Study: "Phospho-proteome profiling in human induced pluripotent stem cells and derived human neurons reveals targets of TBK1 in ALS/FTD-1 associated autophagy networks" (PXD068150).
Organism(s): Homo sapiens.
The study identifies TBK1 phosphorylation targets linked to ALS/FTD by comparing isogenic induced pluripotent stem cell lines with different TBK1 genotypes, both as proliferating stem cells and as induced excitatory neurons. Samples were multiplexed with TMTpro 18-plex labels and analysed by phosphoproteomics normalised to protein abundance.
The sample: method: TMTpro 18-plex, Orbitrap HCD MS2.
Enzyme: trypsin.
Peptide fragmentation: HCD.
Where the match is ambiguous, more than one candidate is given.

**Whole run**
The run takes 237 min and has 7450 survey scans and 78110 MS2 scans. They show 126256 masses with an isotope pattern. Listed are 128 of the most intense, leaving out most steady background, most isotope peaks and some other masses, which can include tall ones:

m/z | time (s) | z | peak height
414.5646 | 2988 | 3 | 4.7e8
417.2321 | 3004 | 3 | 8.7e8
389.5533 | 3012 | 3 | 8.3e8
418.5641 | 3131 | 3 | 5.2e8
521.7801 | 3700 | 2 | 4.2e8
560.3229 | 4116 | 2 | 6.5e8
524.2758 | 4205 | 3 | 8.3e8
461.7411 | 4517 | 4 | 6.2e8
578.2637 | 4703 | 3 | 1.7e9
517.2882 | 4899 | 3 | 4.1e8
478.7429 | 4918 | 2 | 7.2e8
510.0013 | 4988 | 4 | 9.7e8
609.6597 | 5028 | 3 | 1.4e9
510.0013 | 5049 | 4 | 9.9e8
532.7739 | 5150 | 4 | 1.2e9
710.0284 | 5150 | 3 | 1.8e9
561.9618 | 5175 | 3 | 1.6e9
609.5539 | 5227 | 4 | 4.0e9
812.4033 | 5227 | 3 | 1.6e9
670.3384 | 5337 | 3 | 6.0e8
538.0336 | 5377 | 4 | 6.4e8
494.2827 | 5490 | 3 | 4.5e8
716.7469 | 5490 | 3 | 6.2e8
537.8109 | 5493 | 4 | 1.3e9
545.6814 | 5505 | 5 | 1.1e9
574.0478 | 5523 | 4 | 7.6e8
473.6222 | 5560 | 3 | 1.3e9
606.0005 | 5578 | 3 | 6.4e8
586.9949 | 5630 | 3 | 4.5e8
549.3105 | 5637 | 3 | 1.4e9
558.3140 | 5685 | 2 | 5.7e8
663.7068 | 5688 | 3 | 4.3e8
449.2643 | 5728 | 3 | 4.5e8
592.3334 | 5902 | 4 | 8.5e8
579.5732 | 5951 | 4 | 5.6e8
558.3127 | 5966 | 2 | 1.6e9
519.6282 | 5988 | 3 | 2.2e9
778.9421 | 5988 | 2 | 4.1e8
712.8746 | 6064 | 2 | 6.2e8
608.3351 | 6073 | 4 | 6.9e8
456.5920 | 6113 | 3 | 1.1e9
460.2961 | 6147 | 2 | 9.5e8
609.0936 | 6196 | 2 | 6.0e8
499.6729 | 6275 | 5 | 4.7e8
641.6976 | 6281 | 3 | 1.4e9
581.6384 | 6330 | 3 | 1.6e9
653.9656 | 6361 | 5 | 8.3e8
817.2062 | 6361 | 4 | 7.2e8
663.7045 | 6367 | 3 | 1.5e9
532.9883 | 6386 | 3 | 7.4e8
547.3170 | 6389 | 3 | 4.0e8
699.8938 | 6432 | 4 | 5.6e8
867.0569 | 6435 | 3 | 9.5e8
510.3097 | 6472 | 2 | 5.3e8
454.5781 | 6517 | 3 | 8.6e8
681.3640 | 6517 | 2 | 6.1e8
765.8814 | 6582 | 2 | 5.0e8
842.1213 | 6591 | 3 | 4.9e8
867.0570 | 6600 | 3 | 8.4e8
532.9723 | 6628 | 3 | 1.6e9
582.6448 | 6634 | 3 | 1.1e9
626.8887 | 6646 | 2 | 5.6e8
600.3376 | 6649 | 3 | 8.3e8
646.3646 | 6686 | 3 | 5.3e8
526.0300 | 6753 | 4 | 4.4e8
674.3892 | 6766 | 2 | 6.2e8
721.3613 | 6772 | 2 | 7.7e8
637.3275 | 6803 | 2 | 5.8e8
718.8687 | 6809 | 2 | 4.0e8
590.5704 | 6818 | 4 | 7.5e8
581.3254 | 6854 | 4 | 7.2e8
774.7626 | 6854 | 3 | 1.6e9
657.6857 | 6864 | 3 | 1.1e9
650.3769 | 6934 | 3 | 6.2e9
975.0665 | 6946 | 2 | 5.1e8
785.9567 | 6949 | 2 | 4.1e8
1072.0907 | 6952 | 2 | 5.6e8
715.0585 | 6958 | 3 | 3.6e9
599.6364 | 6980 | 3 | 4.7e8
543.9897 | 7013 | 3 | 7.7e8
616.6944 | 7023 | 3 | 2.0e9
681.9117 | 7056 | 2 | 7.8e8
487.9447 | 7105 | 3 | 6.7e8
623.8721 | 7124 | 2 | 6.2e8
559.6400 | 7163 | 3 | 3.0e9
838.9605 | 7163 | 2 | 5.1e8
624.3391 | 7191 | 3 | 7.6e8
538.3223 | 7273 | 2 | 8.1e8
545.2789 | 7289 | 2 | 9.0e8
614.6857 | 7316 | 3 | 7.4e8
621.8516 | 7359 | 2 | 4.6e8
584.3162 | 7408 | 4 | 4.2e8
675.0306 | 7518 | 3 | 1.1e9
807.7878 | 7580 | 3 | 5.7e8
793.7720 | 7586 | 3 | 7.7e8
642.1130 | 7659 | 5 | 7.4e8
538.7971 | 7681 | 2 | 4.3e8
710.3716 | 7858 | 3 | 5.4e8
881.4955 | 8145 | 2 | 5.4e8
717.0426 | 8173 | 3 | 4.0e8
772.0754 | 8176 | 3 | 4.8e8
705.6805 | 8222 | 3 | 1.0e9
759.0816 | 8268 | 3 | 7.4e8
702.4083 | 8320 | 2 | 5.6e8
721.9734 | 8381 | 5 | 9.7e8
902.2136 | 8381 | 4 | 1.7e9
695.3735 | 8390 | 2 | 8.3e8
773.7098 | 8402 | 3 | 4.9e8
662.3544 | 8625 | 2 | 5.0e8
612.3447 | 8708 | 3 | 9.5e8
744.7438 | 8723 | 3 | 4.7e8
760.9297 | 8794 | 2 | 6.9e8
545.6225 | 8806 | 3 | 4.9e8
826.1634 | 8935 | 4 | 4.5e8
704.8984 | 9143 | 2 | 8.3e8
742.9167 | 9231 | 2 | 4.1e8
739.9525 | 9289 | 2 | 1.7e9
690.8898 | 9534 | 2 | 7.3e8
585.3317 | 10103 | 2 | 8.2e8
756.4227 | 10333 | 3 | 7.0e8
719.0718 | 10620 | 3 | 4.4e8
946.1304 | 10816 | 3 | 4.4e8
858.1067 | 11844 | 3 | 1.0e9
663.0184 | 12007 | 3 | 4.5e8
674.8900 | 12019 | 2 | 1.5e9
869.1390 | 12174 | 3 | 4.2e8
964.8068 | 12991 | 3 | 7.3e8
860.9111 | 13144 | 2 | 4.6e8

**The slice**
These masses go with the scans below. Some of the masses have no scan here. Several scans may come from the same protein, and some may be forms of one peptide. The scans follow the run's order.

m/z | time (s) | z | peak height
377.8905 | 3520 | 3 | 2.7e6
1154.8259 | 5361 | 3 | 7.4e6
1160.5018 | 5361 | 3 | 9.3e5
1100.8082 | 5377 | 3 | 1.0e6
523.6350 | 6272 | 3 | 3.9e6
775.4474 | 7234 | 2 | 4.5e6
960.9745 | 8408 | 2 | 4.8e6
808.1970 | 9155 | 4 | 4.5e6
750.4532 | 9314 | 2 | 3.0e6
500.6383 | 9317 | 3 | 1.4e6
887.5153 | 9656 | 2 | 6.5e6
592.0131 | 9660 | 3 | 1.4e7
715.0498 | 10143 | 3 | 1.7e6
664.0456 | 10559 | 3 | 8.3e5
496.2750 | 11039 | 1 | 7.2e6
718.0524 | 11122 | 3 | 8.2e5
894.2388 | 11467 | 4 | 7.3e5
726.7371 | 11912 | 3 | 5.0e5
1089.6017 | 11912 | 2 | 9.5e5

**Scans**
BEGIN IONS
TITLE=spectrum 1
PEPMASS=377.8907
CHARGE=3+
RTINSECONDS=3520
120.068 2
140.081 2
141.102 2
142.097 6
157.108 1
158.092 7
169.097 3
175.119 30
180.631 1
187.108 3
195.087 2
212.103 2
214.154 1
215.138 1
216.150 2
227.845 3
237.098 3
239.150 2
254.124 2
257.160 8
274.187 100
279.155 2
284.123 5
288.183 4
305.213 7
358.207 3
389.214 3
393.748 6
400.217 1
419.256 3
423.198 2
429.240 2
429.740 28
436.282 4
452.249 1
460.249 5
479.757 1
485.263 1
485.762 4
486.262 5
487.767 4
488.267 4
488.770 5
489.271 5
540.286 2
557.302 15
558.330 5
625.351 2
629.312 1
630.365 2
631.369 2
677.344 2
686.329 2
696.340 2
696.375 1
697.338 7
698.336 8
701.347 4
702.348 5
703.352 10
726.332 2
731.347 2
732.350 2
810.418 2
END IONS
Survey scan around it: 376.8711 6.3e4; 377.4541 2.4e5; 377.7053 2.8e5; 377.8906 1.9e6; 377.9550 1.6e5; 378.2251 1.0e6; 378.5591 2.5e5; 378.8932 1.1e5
Leading candidate: [TMTpro]-NRPADVR (confidence 95%)
Source protein: Phospholipid transfer protein (PLTP, P55058)
Explained peaks: int. PA-28 at 141.10, y1-18 at 157.11, y1-17 at 158.09, int. PA at 169.10, y1 at 175.12, y2-17 at 257.16, y2 at 274.19, y5^2+ at 279.16, int. PAD at 284.12, b2^2+ at 288.18, whole tag at 305.21, y3 at 389.21, b1 at 419.26, b5^2+ at 429.74, y4 at 460.25, y5 at 557.30, b2-17 at 558.33, y6-17 at 696.38

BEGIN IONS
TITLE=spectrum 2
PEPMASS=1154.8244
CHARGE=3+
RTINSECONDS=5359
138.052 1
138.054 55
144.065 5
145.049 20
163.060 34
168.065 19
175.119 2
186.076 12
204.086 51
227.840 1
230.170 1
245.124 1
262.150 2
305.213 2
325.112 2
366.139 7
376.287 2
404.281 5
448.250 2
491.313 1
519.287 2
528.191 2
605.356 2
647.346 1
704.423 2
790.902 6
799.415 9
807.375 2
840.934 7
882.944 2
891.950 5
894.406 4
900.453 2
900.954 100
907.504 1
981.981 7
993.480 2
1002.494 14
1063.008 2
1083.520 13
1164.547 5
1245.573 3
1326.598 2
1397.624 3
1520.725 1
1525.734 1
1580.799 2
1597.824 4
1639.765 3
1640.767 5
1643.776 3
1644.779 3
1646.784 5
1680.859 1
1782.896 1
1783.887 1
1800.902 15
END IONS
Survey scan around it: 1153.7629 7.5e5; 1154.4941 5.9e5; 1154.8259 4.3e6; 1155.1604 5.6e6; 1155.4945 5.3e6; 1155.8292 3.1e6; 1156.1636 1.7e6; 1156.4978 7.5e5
Leading candidate: [TMTpro]-VSN[Glycan:HexNAc2Hex9]VSC[Carbamidomethyl]QASVSR (confidence 90%)
Source protein: Phospholipid transfer protein (PLTP, P55058)
Explained peaks: HexNAc fragment at 138.05, HexNAc fragment at 144.07, HexNAc-2H2O at 168.07, y1 at 175.12, HexNAc-H2O at 186.08, HexNAc at 204.09, y2-17 at 245.12, y2 at 262.15, whole tag at 305.21, HexHexNAc at 366.14, a1 at 376.29, b1 at 404.28, y4 at 448.25, b2 at 491.31, y5 at 519.29, Hex2HexNAc at 528.19, b3 at 605.36, y6 at 647.35, b4 at 704.42, Y0^2+ at 799.42, y7 at 807.38, y8 at 894.41, Y1^2+ at 900.95, y9 at 993.48, Y2^2+ at 1002.49, Y3^2+ at 1083.52, Y4^2+ at 1164.55, Y5^2+ at 1245.57, Y0 at 1597.82, Y1 at 1800.90

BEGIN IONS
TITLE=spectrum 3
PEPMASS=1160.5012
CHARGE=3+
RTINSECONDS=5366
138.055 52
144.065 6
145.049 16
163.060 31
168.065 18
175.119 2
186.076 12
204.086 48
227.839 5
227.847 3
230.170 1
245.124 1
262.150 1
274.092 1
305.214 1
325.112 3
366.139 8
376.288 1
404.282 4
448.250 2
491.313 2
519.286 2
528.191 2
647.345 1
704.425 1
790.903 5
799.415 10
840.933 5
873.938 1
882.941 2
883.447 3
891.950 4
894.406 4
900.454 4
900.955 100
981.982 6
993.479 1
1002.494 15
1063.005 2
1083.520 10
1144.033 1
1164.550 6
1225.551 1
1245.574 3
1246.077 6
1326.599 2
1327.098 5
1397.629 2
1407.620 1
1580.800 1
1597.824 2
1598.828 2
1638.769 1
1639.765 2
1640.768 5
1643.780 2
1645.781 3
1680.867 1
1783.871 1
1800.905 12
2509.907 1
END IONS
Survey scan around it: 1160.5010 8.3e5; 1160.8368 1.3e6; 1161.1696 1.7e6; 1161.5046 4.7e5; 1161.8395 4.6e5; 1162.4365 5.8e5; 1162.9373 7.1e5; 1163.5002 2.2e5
Leading candidate: [TMTpro]-VSNVSC[Carbamidomethyl]QASVSR plus an N-glycan near 1882 Da; its composition is open (confidence 90%)
Source protein: Phospholipid transfer protein (PLTP, P55058)
Explained peaks: HexNAc fragment at 138.06, HexNAc fragment at 144.07, HexNAc-2H2O at 168.07, y1 at 175.12, HexNAc-H2O at 186.08, HexNAc at 204.09, y2-17 at 245.12, y2 at 262.15, NeuAc-H2O at 274.09, whole tag at 305.21, HexHexNAc at 366.14, a1 at 376.29, b1 at 404.28, y4 at 448.25, b2 at 491.31, y5 at 519.29, Hex2HexNAc at 528.19, y6 at 647.35, b4 at 704.43, Y0^2+ at 799.42, y8 at 894.41, Y1^2+ at 900.96, y9 at 993.48, Y2^2+ at 1002.49, Y3^2+ at 1083.52, Y4^2+ at 1164.55, Y5^2+ at 1245.57, Y5^2+ 13C at 1246.08, Y0 at 1597.82, Y0 13C at 1598.83, Y1 at 1800.91

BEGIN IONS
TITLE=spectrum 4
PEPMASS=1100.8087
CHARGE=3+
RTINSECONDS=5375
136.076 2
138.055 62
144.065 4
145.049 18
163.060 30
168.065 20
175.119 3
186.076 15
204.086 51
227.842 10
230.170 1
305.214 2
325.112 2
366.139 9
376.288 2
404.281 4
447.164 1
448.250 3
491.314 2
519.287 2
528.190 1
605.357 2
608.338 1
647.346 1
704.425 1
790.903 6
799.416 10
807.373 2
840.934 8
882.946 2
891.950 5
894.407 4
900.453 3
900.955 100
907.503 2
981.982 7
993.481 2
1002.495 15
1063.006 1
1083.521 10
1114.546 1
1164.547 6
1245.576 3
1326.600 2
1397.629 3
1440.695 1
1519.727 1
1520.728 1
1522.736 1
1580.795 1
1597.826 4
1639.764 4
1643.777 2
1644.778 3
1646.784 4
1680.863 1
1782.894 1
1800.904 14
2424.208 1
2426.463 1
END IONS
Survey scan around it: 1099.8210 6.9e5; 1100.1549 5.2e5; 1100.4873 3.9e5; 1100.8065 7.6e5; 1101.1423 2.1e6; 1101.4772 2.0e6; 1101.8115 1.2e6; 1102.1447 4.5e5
Leading candidate: [TMTpro]-VSN[Glycan:HexNAc2Hex8]VSC[Carbamidomethyl]QASVSR (confidence 90%)
Source protein: Phospholipid transfer protein (PLTP, P55058)
Explained peaks: HexNAc fragment at 138.06, HexNAc fragment at 144.07, HexNAc-2H2O at 168.07, y1 at 175.12, HexNAc-H2O at 186.08, HexNAc at 204.09, whole tag at 305.21, HexHexNAc at 366.14, a1 at 376.29, b1 at 404.28, int. SC[Carbamidomethyl]QA at 447.16, y4 at 448.25, b2 at 491.31, y5 at 519.29, Hex2HexNAc at 528.19, b3 at 605.36, y6 at 647.35, b4 at 704.43, Y0^2+ at 799.42, y7 at 807.37, y8 at 894.41, Y1^2+ at 900.96, y9 at 993.48, Y2^2+ at 1002.50, Y3^2+ at 1083.52, Y4^2+ at 1164.55, Y5^2+ at 1245.58, Y0 at 1597.83, Y1 at 1800.90

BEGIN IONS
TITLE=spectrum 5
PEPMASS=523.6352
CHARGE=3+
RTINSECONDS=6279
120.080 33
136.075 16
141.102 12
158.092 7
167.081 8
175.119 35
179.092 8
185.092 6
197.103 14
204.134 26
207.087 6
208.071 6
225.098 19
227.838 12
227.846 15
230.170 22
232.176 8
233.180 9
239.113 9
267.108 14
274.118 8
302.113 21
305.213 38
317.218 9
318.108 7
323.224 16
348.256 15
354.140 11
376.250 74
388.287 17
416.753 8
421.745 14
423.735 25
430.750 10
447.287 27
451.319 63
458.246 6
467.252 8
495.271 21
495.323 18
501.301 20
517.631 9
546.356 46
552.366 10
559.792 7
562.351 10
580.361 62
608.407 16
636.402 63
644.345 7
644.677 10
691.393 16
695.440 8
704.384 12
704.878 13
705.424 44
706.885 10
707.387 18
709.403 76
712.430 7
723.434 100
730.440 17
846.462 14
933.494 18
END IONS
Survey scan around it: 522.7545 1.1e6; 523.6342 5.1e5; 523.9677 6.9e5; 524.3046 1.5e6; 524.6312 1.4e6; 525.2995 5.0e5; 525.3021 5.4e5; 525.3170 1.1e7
Leading candidate: [TMTpro]-AFISHEEK[TMTpro] (confidence 99%)
Source protein: Kinesin-like protein KIF20B (KIF20B, Q96Q89)
Explained peaks: immonium F at 120.08, int. SH-28 at 197.10, int. SH-18 at 207.09, int. SH at 225.10, int. HE-28 at 239.11, int. HE at 267.11, whole tag at 305.21, a1 at 348.26, int. SHE at 354.14, b1 at 376.25, b5-18^2+ at 421.75, y4^2+ at 423.74, b5^2+ at 430.75, y1 at 451.32, y5-18^2+ at 458.25, y5^2+ at 467.25, b6^2+ at 495.27, a2 at 495.32, p-18^3+ at 517.63, b7^2+ at 559.79, y2-18 at 562.35, y2 at 580.36, a3 at 608.41, b3 at 636.40, y3-18 at 691.39, a4 at 695.44, b4-18 at 705.42, y3 at 709.40, b4 at 723.43, y4 at 846.46, y5 at 933.49

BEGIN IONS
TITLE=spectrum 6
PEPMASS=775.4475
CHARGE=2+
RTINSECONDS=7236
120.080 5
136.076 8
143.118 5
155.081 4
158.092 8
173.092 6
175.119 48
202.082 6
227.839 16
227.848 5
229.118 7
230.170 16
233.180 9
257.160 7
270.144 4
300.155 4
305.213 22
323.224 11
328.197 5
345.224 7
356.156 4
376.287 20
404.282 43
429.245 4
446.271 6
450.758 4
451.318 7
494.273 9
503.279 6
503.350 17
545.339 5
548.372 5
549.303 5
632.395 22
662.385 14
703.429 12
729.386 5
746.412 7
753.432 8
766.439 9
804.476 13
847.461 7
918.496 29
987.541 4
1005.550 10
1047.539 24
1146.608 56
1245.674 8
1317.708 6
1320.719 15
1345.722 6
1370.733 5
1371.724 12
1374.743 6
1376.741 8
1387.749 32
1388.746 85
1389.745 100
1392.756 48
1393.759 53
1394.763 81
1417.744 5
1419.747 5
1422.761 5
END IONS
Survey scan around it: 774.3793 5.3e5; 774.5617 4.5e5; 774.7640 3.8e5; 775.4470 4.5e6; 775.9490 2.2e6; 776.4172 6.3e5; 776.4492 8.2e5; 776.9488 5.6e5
Leading candidate: [TMTpro]-VVEATNSVTAVR (confidence 99%)
Source protein: Transcriptional regulator ATRX (ATRX, P46100)
Explained peaks: y1-17 at 158.09, y1 at 175.12, y2-17 at 257.16, int. VEA at 300.16, whole tag at 305.21, y3-17 at 328.20, y3 at 345.22, a1 at 376.29, b1 at 404.28, y4-17 at 429.25, y4 at 446.27, b2 at 503.35, y5 at 545.34, b3 at 632.40, b4 at 703.43, y7-17 at 729.39, y7 at 746.41, p-18^2+ at 766.44, b5 at 804.48, y8 at 847.46, y9 at 918.50, b7-18 at 987.54, b7 at 1005.55, y10 at 1047.54, y11 at 1146.61

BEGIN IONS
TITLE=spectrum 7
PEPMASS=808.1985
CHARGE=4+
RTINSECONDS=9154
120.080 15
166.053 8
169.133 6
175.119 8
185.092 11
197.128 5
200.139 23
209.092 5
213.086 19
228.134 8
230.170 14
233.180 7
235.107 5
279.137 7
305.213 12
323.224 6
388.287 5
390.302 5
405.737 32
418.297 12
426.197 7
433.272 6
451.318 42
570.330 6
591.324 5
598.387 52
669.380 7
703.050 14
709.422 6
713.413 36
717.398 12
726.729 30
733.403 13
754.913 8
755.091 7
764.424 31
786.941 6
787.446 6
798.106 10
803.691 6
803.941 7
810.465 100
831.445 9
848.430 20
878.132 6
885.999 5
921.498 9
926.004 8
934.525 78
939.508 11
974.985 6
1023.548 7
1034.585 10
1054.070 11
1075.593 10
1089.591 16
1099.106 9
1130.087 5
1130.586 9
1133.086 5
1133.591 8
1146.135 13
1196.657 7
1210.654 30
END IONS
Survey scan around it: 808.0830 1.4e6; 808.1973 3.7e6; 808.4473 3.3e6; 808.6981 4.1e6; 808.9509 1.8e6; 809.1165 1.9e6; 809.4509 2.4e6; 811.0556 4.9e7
Leading candidate: [TMTpro]-IAEDDGK[TMTpro]PRPAFSNALEPDFK[TMTpro] (confidence 99%)
Source protein: Dystroglycan 1 (DAG1, Q14118)
Explained peaks: immonium F at 120.08, int. PD-28 at 185.09, int. PD at 213.09, int. FS at 235.11, whole tag at 305.21, a1 at 390.30, y4^2+ at 405.74, b1 at 418.30, y1 at 451.32, y2 at 598.39, b7^2+ at 669.38, b14^3+ at 703.05, y3 at 713.41, b15^3+ at 726.73, b4 at 733.40, b16^3+ at 764.42, b9-17^2+ at 787.45, p-18^4+ at 803.69, p-17^4+ at 803.94, y4 at 810.47, b5 at 848.43, b19^3+ at 878.13, y5-18 at 921.50, y5 at 939.51, y6-18 at 1034.59, b14^2+ at 1054.07, b15^2+ at 1089.59, b16^2+ at 1146.14, b17^2+ at 1210.65

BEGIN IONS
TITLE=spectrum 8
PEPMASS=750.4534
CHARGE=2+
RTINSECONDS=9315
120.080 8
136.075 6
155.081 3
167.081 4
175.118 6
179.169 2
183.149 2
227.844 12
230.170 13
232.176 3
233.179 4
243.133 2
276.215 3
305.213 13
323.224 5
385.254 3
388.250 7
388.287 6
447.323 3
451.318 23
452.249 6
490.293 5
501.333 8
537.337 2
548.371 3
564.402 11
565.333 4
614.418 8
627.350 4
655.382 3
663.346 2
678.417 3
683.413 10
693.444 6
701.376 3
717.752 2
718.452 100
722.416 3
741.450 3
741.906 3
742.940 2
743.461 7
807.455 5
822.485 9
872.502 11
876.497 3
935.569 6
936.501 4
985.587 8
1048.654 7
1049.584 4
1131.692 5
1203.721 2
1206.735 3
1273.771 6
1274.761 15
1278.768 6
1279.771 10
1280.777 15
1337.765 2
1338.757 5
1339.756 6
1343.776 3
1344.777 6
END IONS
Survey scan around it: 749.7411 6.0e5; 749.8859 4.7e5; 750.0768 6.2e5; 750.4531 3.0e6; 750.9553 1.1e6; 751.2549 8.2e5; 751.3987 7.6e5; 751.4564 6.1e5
Leading candidate: [TMTpro]-M[Oxidation]LLEEIK[TMTpro] (confidence 99%)
Source protein: Transcriptional regulator ATRX (ATRX, P46100)
Explained peaks: whole tag at 305.21, y1 at 451.32, b1 at 452.25, b2-64 at 501.33, a2 at 537.34, y2 at 564.40, b2 at 565.33, b3-64 at 614.42, b3 at 678.42, y3 at 693.44, p-64^2+ at 718.45, p-18^2+ at 741.45, b4-64 at 743.46, b4 at 807.46, y4 at 822.49, b5-64 at 872.50, y5 at 935.57, b5 at 936.50, b6-64 at 985.59, y6 at 1048.65, b6 at 1049.58

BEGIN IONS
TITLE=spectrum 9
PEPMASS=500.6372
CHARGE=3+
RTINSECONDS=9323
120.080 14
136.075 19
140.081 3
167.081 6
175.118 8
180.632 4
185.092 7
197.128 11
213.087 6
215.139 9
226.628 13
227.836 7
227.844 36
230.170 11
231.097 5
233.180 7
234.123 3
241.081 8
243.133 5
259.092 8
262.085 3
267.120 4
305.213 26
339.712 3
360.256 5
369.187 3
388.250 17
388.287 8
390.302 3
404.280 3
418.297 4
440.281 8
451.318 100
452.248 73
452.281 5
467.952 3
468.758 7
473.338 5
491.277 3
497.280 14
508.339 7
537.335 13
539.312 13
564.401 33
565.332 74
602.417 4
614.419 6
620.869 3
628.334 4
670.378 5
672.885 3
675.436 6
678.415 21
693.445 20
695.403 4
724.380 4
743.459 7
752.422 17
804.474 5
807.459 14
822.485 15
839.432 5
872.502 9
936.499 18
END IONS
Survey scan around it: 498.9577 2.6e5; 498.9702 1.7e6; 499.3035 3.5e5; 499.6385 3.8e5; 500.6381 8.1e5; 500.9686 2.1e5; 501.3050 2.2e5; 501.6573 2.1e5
The same neutral mass as scan 8, in a different charge state and at about the same time. Shared peaks include scan 8's b2, b3, b4, b5, y1, y2, y3 and y4.
Leading candidate: [TMTpro]-M[Oxidation]LLEEIK[TMTpro] (confidence 99%)
Source protein: Transcriptional regulator ATRX (ATRX, P46100)
Explained peaks: int. LE-28 at 215.14, int. EE-28 at 231.10, int. EE-18 at 241.08, int. LE at 243.13, int. EE at 259.09, whole tag at 305.21, y1 at 451.32, b1 at 452.25, a2 at 537.34, y2 at 564.40, b2 at 565.33, b3-64 at 614.42, y3-18 at 675.44, b3 at 678.42, y3 at 693.45, b4-64 at 743.46, y4-18 at 804.47, b4 at 807.46, y4 at 822.49, b5-64 at 872.50, b5 at 936.50

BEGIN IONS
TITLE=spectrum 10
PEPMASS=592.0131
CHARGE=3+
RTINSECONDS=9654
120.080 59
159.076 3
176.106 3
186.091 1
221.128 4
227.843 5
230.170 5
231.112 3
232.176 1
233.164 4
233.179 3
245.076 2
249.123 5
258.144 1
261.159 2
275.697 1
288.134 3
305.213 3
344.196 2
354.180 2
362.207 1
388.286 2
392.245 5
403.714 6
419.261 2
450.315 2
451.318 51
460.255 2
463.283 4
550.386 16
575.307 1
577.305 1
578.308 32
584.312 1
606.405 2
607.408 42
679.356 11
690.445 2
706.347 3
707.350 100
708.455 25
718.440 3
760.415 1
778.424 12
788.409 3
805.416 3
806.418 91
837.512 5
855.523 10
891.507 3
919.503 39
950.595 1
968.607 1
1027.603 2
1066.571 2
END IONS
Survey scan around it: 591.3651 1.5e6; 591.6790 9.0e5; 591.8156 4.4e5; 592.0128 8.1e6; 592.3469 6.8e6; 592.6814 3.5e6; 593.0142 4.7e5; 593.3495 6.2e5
Leading candidate: [TMTpro]-SADEVLFTGVK[TMTpro] (confidence 99%)
Source protein: Sorting nexin-5 (SNX5, Q9Y5X3)
Explained peaks: immonium F at 120.08, int. TG at 159.08, int. FT-28 at 221.13, int. FT-18 at 231.11, int. LF-28 at 233.16, int. DE at 245.08, int. FT at 249.12, int. TGV at 258.14, int. LF at 261.16, y2^2+ at 275.70, whole tag at 305.21, int. LFT-18 at 344.20, int. LFT at 362.21, b1 at 392.25, y5-18^2+ at 419.26, y1 at 451.32, b2 at 463.28, y2 at 550.39, b3 at 578.31, y3 at 607.41, a4 at 679.36, y4-18 at 690.45, b4 at 707.35, y4 at 708.46, a5 at 778.42, b5-18 at 788.41, b5 at 806.42, y5-18 at 837.51, y5 at 855.52, a6 at 891.51, b6 at 919.50, y6-18 at 950.60, y6 at 968.61, b7 at 1066.57

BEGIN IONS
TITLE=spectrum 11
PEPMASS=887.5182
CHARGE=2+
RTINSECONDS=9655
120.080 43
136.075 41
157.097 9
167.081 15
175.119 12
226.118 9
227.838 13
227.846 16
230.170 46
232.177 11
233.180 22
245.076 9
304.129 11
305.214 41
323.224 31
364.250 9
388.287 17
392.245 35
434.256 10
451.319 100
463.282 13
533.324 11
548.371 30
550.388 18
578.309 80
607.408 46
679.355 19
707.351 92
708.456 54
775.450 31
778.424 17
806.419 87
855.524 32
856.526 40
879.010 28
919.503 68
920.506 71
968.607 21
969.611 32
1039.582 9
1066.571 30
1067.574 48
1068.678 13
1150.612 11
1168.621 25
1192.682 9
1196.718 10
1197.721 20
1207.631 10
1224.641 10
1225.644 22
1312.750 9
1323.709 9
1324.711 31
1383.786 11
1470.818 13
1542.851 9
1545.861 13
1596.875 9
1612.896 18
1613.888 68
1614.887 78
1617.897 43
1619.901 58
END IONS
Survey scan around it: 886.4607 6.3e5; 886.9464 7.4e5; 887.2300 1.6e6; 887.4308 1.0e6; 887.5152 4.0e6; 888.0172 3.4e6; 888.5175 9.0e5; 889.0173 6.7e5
The same neutral mass as scan 10, at another charge and at about the same time. The peaks in common include that scan's b6, b7, y1, y2, y3, y4, y5 and y6.
Leading candidate: [TMTpro]-SADEVLFTGVK[TMTpro] (confidence 99%)
Source protein: Sorting nexin-5 (SNX5, Q9Y5X3)
Explained peaks: immonium F at 120.08, int. GV at 157.10, int. DE at 245.08, whole tag at 305.21, a1 at 364.25, b1 at 392.25, y1 at 451.32, b2 at 463.28, y2 at 550.39, b3 at 578.31, y3 at 607.41, a4 at 679.36, b4 at 707.35, y4 at 708.46, a5 at 778.42, b5 at 806.42, y5 at 855.52, b6 at 919.50, b6 13C at 920.51, y6 at 968.61, b7 at 1066.57, y8 at 1196.72, b9 at 1224.64, b10 at 1323.71

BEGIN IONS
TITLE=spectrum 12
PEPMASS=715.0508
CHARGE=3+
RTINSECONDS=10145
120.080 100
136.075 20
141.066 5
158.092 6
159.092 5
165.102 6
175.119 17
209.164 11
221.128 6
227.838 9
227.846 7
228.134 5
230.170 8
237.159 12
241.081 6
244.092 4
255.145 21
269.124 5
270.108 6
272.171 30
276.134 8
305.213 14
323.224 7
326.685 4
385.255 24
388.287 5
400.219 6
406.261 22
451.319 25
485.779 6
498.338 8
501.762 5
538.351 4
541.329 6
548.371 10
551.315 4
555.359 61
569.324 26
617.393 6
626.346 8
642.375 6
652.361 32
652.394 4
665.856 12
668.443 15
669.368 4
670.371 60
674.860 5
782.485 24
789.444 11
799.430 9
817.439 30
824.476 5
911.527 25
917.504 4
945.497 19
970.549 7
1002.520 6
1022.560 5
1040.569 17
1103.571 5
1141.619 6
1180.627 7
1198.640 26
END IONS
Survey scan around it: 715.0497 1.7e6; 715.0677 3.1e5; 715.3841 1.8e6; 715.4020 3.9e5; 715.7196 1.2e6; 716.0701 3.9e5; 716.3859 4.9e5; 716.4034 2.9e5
Leading candidate: [TMTpro]-TYTFQGTEENIGILPR (confidence 99%)
Source protein: Kinesin-like protein KIF20B (KIF20B, Q96Q89)
Explained peaks: immonium F at 120.08, immonium Y at 136.08, y1-17 at 158.09, y1 at 175.12, int. NI at 228.13, int. EN at 244.09, y2-17 at 255.15, y2 at 272.17, int. FQ at 276.13, whole tag at 305.21, y3 at 385.26, b1 at 406.26, y4 at 498.34, a2 at 541.33, b2-18 at 551.32, y5 at 555.36, b2 at 569.32, a3 at 642.38, b3-18 at 652.36, y6 at 668.44, b3 at 670.37, y7 at 782.49, a4 at 789.44, b4-18 at 799.43, b4 at 817.44, y8 at 911.53, a5 at 917.50, b5 at 945.50, b6 at 1002.52, y9-18 at 1022.56, y9 at 1040.57, b7 at 1103.57, y10 at 1141.62, y11-18 at 1180.63, y11 at 1198.64

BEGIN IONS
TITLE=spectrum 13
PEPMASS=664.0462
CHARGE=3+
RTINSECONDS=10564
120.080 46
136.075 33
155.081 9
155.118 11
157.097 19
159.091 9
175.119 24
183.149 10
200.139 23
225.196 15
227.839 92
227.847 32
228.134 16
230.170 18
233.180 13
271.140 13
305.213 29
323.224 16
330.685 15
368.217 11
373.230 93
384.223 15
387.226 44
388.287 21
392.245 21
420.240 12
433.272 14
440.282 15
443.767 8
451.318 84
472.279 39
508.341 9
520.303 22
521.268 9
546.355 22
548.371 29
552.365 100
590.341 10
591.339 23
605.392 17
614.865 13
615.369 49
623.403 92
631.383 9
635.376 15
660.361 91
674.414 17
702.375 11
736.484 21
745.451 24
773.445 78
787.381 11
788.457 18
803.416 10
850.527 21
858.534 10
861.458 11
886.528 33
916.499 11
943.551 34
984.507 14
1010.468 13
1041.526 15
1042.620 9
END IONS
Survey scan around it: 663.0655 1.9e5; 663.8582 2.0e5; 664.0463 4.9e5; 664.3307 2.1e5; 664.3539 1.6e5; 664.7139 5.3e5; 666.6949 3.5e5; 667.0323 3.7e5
Leading candidate: [TMTpro]-SQAS[Phospho]IIGVNLATK[TMTpro] (confidence 99%)
Source protein: Kinesin-like protein KIF20B (KIF20B, Q96Q89)
Explained peaks: int. GV at 157.10, int. NL-28 at 200.14, int. NL at 228.13, int. GVN at 271.14, whole tag at 305.21, int. IGVN at 384.22, b1 at 392.25, y1 at 451.32, b2 at 520.30, y2 at 552.37, b3 at 591.34, y3-18 at 605.39, y3 at 623.40, p-98^3+ at 631.38, b4-98 at 660.36, y4 at 736.48, b5-98 at 773.45, y5 at 850.53, b6-98 at 886.53, b7-98 at 943.55, b6 at 984.51, b7 at 1041.53, b8-98 at 1042.62

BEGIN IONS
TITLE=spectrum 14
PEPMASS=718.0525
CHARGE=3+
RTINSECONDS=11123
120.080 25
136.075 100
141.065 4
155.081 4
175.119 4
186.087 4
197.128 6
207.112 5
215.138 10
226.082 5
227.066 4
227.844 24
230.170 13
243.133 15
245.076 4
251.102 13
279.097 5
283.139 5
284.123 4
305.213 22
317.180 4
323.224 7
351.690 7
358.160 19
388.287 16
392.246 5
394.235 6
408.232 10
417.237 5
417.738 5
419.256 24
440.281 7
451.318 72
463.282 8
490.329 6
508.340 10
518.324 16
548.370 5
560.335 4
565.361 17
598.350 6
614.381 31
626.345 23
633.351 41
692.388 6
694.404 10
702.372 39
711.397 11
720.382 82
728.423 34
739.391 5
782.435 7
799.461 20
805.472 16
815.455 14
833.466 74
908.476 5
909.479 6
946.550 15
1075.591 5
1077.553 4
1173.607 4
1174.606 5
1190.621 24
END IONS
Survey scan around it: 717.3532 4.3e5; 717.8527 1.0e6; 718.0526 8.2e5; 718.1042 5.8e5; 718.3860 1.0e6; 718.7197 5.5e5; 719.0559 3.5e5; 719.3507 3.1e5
Leading candidate: [TMTpro]-NVDSILEDYANYK[TMTpro] (confidence 99%)
Source protein: Mortality factor 4-like protein 1 (MORF4L1, Q9UBU8)
Explained peaks: immonium Y at 136.08, int. AN at 186.09, int. LE-28 at 215.14, int. ED-18 at 227.07, int. LE at 243.13, int. ED at 245.08, int. DY-28 at 251.10, int. DY at 279.10, whole tag at 305.21, int. LED at 358.16, b1 at 419.26, y1 at 451.32, a2 at 490.33, b2 at 518.32, y2 at 614.38, b3 at 633.35, a4 at 692.39, b4-18 at 702.37, y3-17 at 711.40, b4 at 720.38, y3 at 728.42, y4-17 at 782.44, y4 at 799.46, a5 at 805.47, b5-18 at 815.46, b5 at 833.47, b6 at 946.55, b7 at 1075.59, y6 at 1077.55, b8 at 1190.62

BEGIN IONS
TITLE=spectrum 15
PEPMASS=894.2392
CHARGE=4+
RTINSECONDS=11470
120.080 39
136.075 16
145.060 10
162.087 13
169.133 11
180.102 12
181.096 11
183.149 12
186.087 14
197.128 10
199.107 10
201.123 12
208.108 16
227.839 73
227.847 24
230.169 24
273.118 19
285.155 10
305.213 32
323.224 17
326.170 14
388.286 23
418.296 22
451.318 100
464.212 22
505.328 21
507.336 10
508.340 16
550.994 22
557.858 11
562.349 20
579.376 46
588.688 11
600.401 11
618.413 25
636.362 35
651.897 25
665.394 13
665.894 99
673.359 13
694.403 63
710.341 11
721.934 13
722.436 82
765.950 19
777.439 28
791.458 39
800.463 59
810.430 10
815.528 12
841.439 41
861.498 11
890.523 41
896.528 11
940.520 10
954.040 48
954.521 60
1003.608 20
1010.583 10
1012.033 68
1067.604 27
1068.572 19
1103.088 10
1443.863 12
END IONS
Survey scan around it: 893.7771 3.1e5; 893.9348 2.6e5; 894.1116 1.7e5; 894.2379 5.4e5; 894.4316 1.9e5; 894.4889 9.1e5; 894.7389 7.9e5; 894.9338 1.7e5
Leading candidate: [TMTpro]-K[TMTpro]LYTSEISS[Phospho]PIDISGQVILM[Oxidation]DQK[TMTpro] (confidence 95%)
Source protein: Kinesin-like protein KIF20B (KIF20B, Q96Q89)
Explained peaks: immonium Y at 136.08, int. SG at 145.06, int. GQ at 186.09, int. IS at 201.12, int. SGQ at 273.12, int. GQV at 285.16, whole tag at 305.21, int. PID at 326.17, y1 at 451.32, b3^2+ at 507.34, b4^2+ at 557.86, y2-17 at 562.35, y2 at 579.38, b6^2+ at 665.89, y3 at 694.40, b7^2+ at 722.44, b8^2+ at 765.95, y4-64 at 777.44, b9-98^2+ at 800.46, y4 at 841.44, y5-64 at 890.52, y5 at 954.52, y6-64 at 1003.61, b12^2+ at 1012.03, y6 at 1067.60, b13^2+ at 1068.57, b14-18^2+ at 1103.09, b7 at 1443.86

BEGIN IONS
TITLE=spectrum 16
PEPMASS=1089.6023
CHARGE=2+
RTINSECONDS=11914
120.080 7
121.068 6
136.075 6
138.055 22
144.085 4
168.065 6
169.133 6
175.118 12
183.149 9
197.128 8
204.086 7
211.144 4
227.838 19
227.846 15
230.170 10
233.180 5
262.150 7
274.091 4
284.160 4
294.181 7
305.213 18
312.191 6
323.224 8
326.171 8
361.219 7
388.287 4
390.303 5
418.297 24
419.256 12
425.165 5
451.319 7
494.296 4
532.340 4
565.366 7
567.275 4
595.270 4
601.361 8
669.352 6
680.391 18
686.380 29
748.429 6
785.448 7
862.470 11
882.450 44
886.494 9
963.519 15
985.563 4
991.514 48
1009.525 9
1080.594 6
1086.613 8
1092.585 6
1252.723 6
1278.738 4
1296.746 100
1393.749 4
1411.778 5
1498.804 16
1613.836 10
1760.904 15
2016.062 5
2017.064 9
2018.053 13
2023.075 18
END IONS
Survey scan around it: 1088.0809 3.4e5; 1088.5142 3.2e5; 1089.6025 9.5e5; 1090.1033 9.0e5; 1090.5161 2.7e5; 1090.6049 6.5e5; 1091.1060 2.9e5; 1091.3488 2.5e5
Leading candidate: [TMTpro]-LFDSDPITVTVPVEVSR (confidence 99%)
Source protein: Clusterin (CLU, P10909)
Explained peaks: immonium F at 120.08, int. VP-28 at 169.13, y1 at 175.12, int. PI-28 at 183.15, int. VP at 197.13, int. PI at 211.14, y2 at 262.15, int. PIT-18 at 294.18, whole tag at 305.21, int. PIT at 312.19, int. DPI at 326.17, y3 at 361.22, a1 at 390.30, b1 at 418.30, b2 at 565.37, y6-17 at 669.35, b3 at 680.39, y6 at 686.38, y7 at 785.45, b5 at 882.45, y8 at 886.49, y9 at 985.56, p-18^2+ at 1080.59, y10 at 1086.61, b7 at 1092.59, y12-18 at 1278.74, y12 at 1296.75, b10 at 1393.75, y13 at 1411.78, y14 at 1498.80, y15 at 1613.84, y16 at 1760.90

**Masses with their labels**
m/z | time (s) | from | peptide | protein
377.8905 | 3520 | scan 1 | [TMTpro]-NRPADVR | PLTP
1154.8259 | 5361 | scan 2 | [TMTpro]-VSN[Glycan:HexNAc2Hex9]VSC[Carbamidomethyl]QASVSR | PLTP
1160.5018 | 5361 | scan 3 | [TMTpro]-VSNVSC[Carbamidomethyl]QASVSR plus an N-glycan near 1882 Da; its composition is open | PLTP
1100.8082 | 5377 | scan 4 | [TMTpro]-VSN[Glycan:HexNAc2Hex8]VSC[Carbamidomethyl]QASVSR | PLTP
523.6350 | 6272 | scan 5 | [TMTpro]-AFISHEEK[TMTpro] | KIF20B
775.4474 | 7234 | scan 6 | [TMTpro]-VVEATNSVTAVR | ATRX
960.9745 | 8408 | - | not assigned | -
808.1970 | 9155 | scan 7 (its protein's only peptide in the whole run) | [TMTpro]-IAEDDGK[TMTpro]PRPAFSNALEPDFK[TMTpro] | DAG1 (rests on one peptide)
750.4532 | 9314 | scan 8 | [TMTpro]-M[Oxidation]LLEEIK[TMTpro] | ATRX
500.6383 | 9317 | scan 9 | [TMTpro]-M[Oxidation]LLEEIK[TMTpro] | ATRX
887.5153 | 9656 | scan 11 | [TMTpro]-SADEVLFTGVK[TMTpro] | SNX5
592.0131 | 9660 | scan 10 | [TMTpro]-SADEVLFTGVK[TMTpro] | SNX5
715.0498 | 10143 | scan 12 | [TMTpro]-TYTFQGTEENIGILPR | KIF20B
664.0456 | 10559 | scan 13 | [TMTpro]-SQAS[Phospho]IIGVNLATK[TMTpro] | KIF20B
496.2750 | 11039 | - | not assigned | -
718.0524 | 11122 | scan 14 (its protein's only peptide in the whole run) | [TMTpro]-NVDSILEDYANYK[TMTpro] | MORF4L1 (rests on one peptide)
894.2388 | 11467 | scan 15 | [TMTpro]-K[TMTpro]LYTSEISS[Phospho]PIDISGQVILM[Oxidation]DQK[TMTpro] | KIF20B
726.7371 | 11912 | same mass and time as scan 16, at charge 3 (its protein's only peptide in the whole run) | [TMTpro]-LFDSDPITVTVPVEVSR | CLU (rests on one peptide)
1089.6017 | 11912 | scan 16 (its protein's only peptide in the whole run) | [TMTpro]-LFDSDPITVTVPVEVSR | CLU (rests on one peptide)

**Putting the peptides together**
- Scans 1, 2, 3 and 4: 2 peptides of Phospholipid transfer protein (PLTP, P55058). These scans cover residues 141-152 and 475-481 of its 493 residues.
- Scans 5, 12, 13 and 15: 4 peptides of Kinesin-like protein KIF20B (KIF20B, Q96Q89). These scans cover residues 159-174, 566-573, 1712-1724 and 1779-1801 of its 1820 residues.
- Scans 6, 8 and 9: 2 peptides of Transcriptional regulator ATRX (ATRX, P46100). These scans cover residues 1275-1281 and 2335-2346 of its 2492 residues.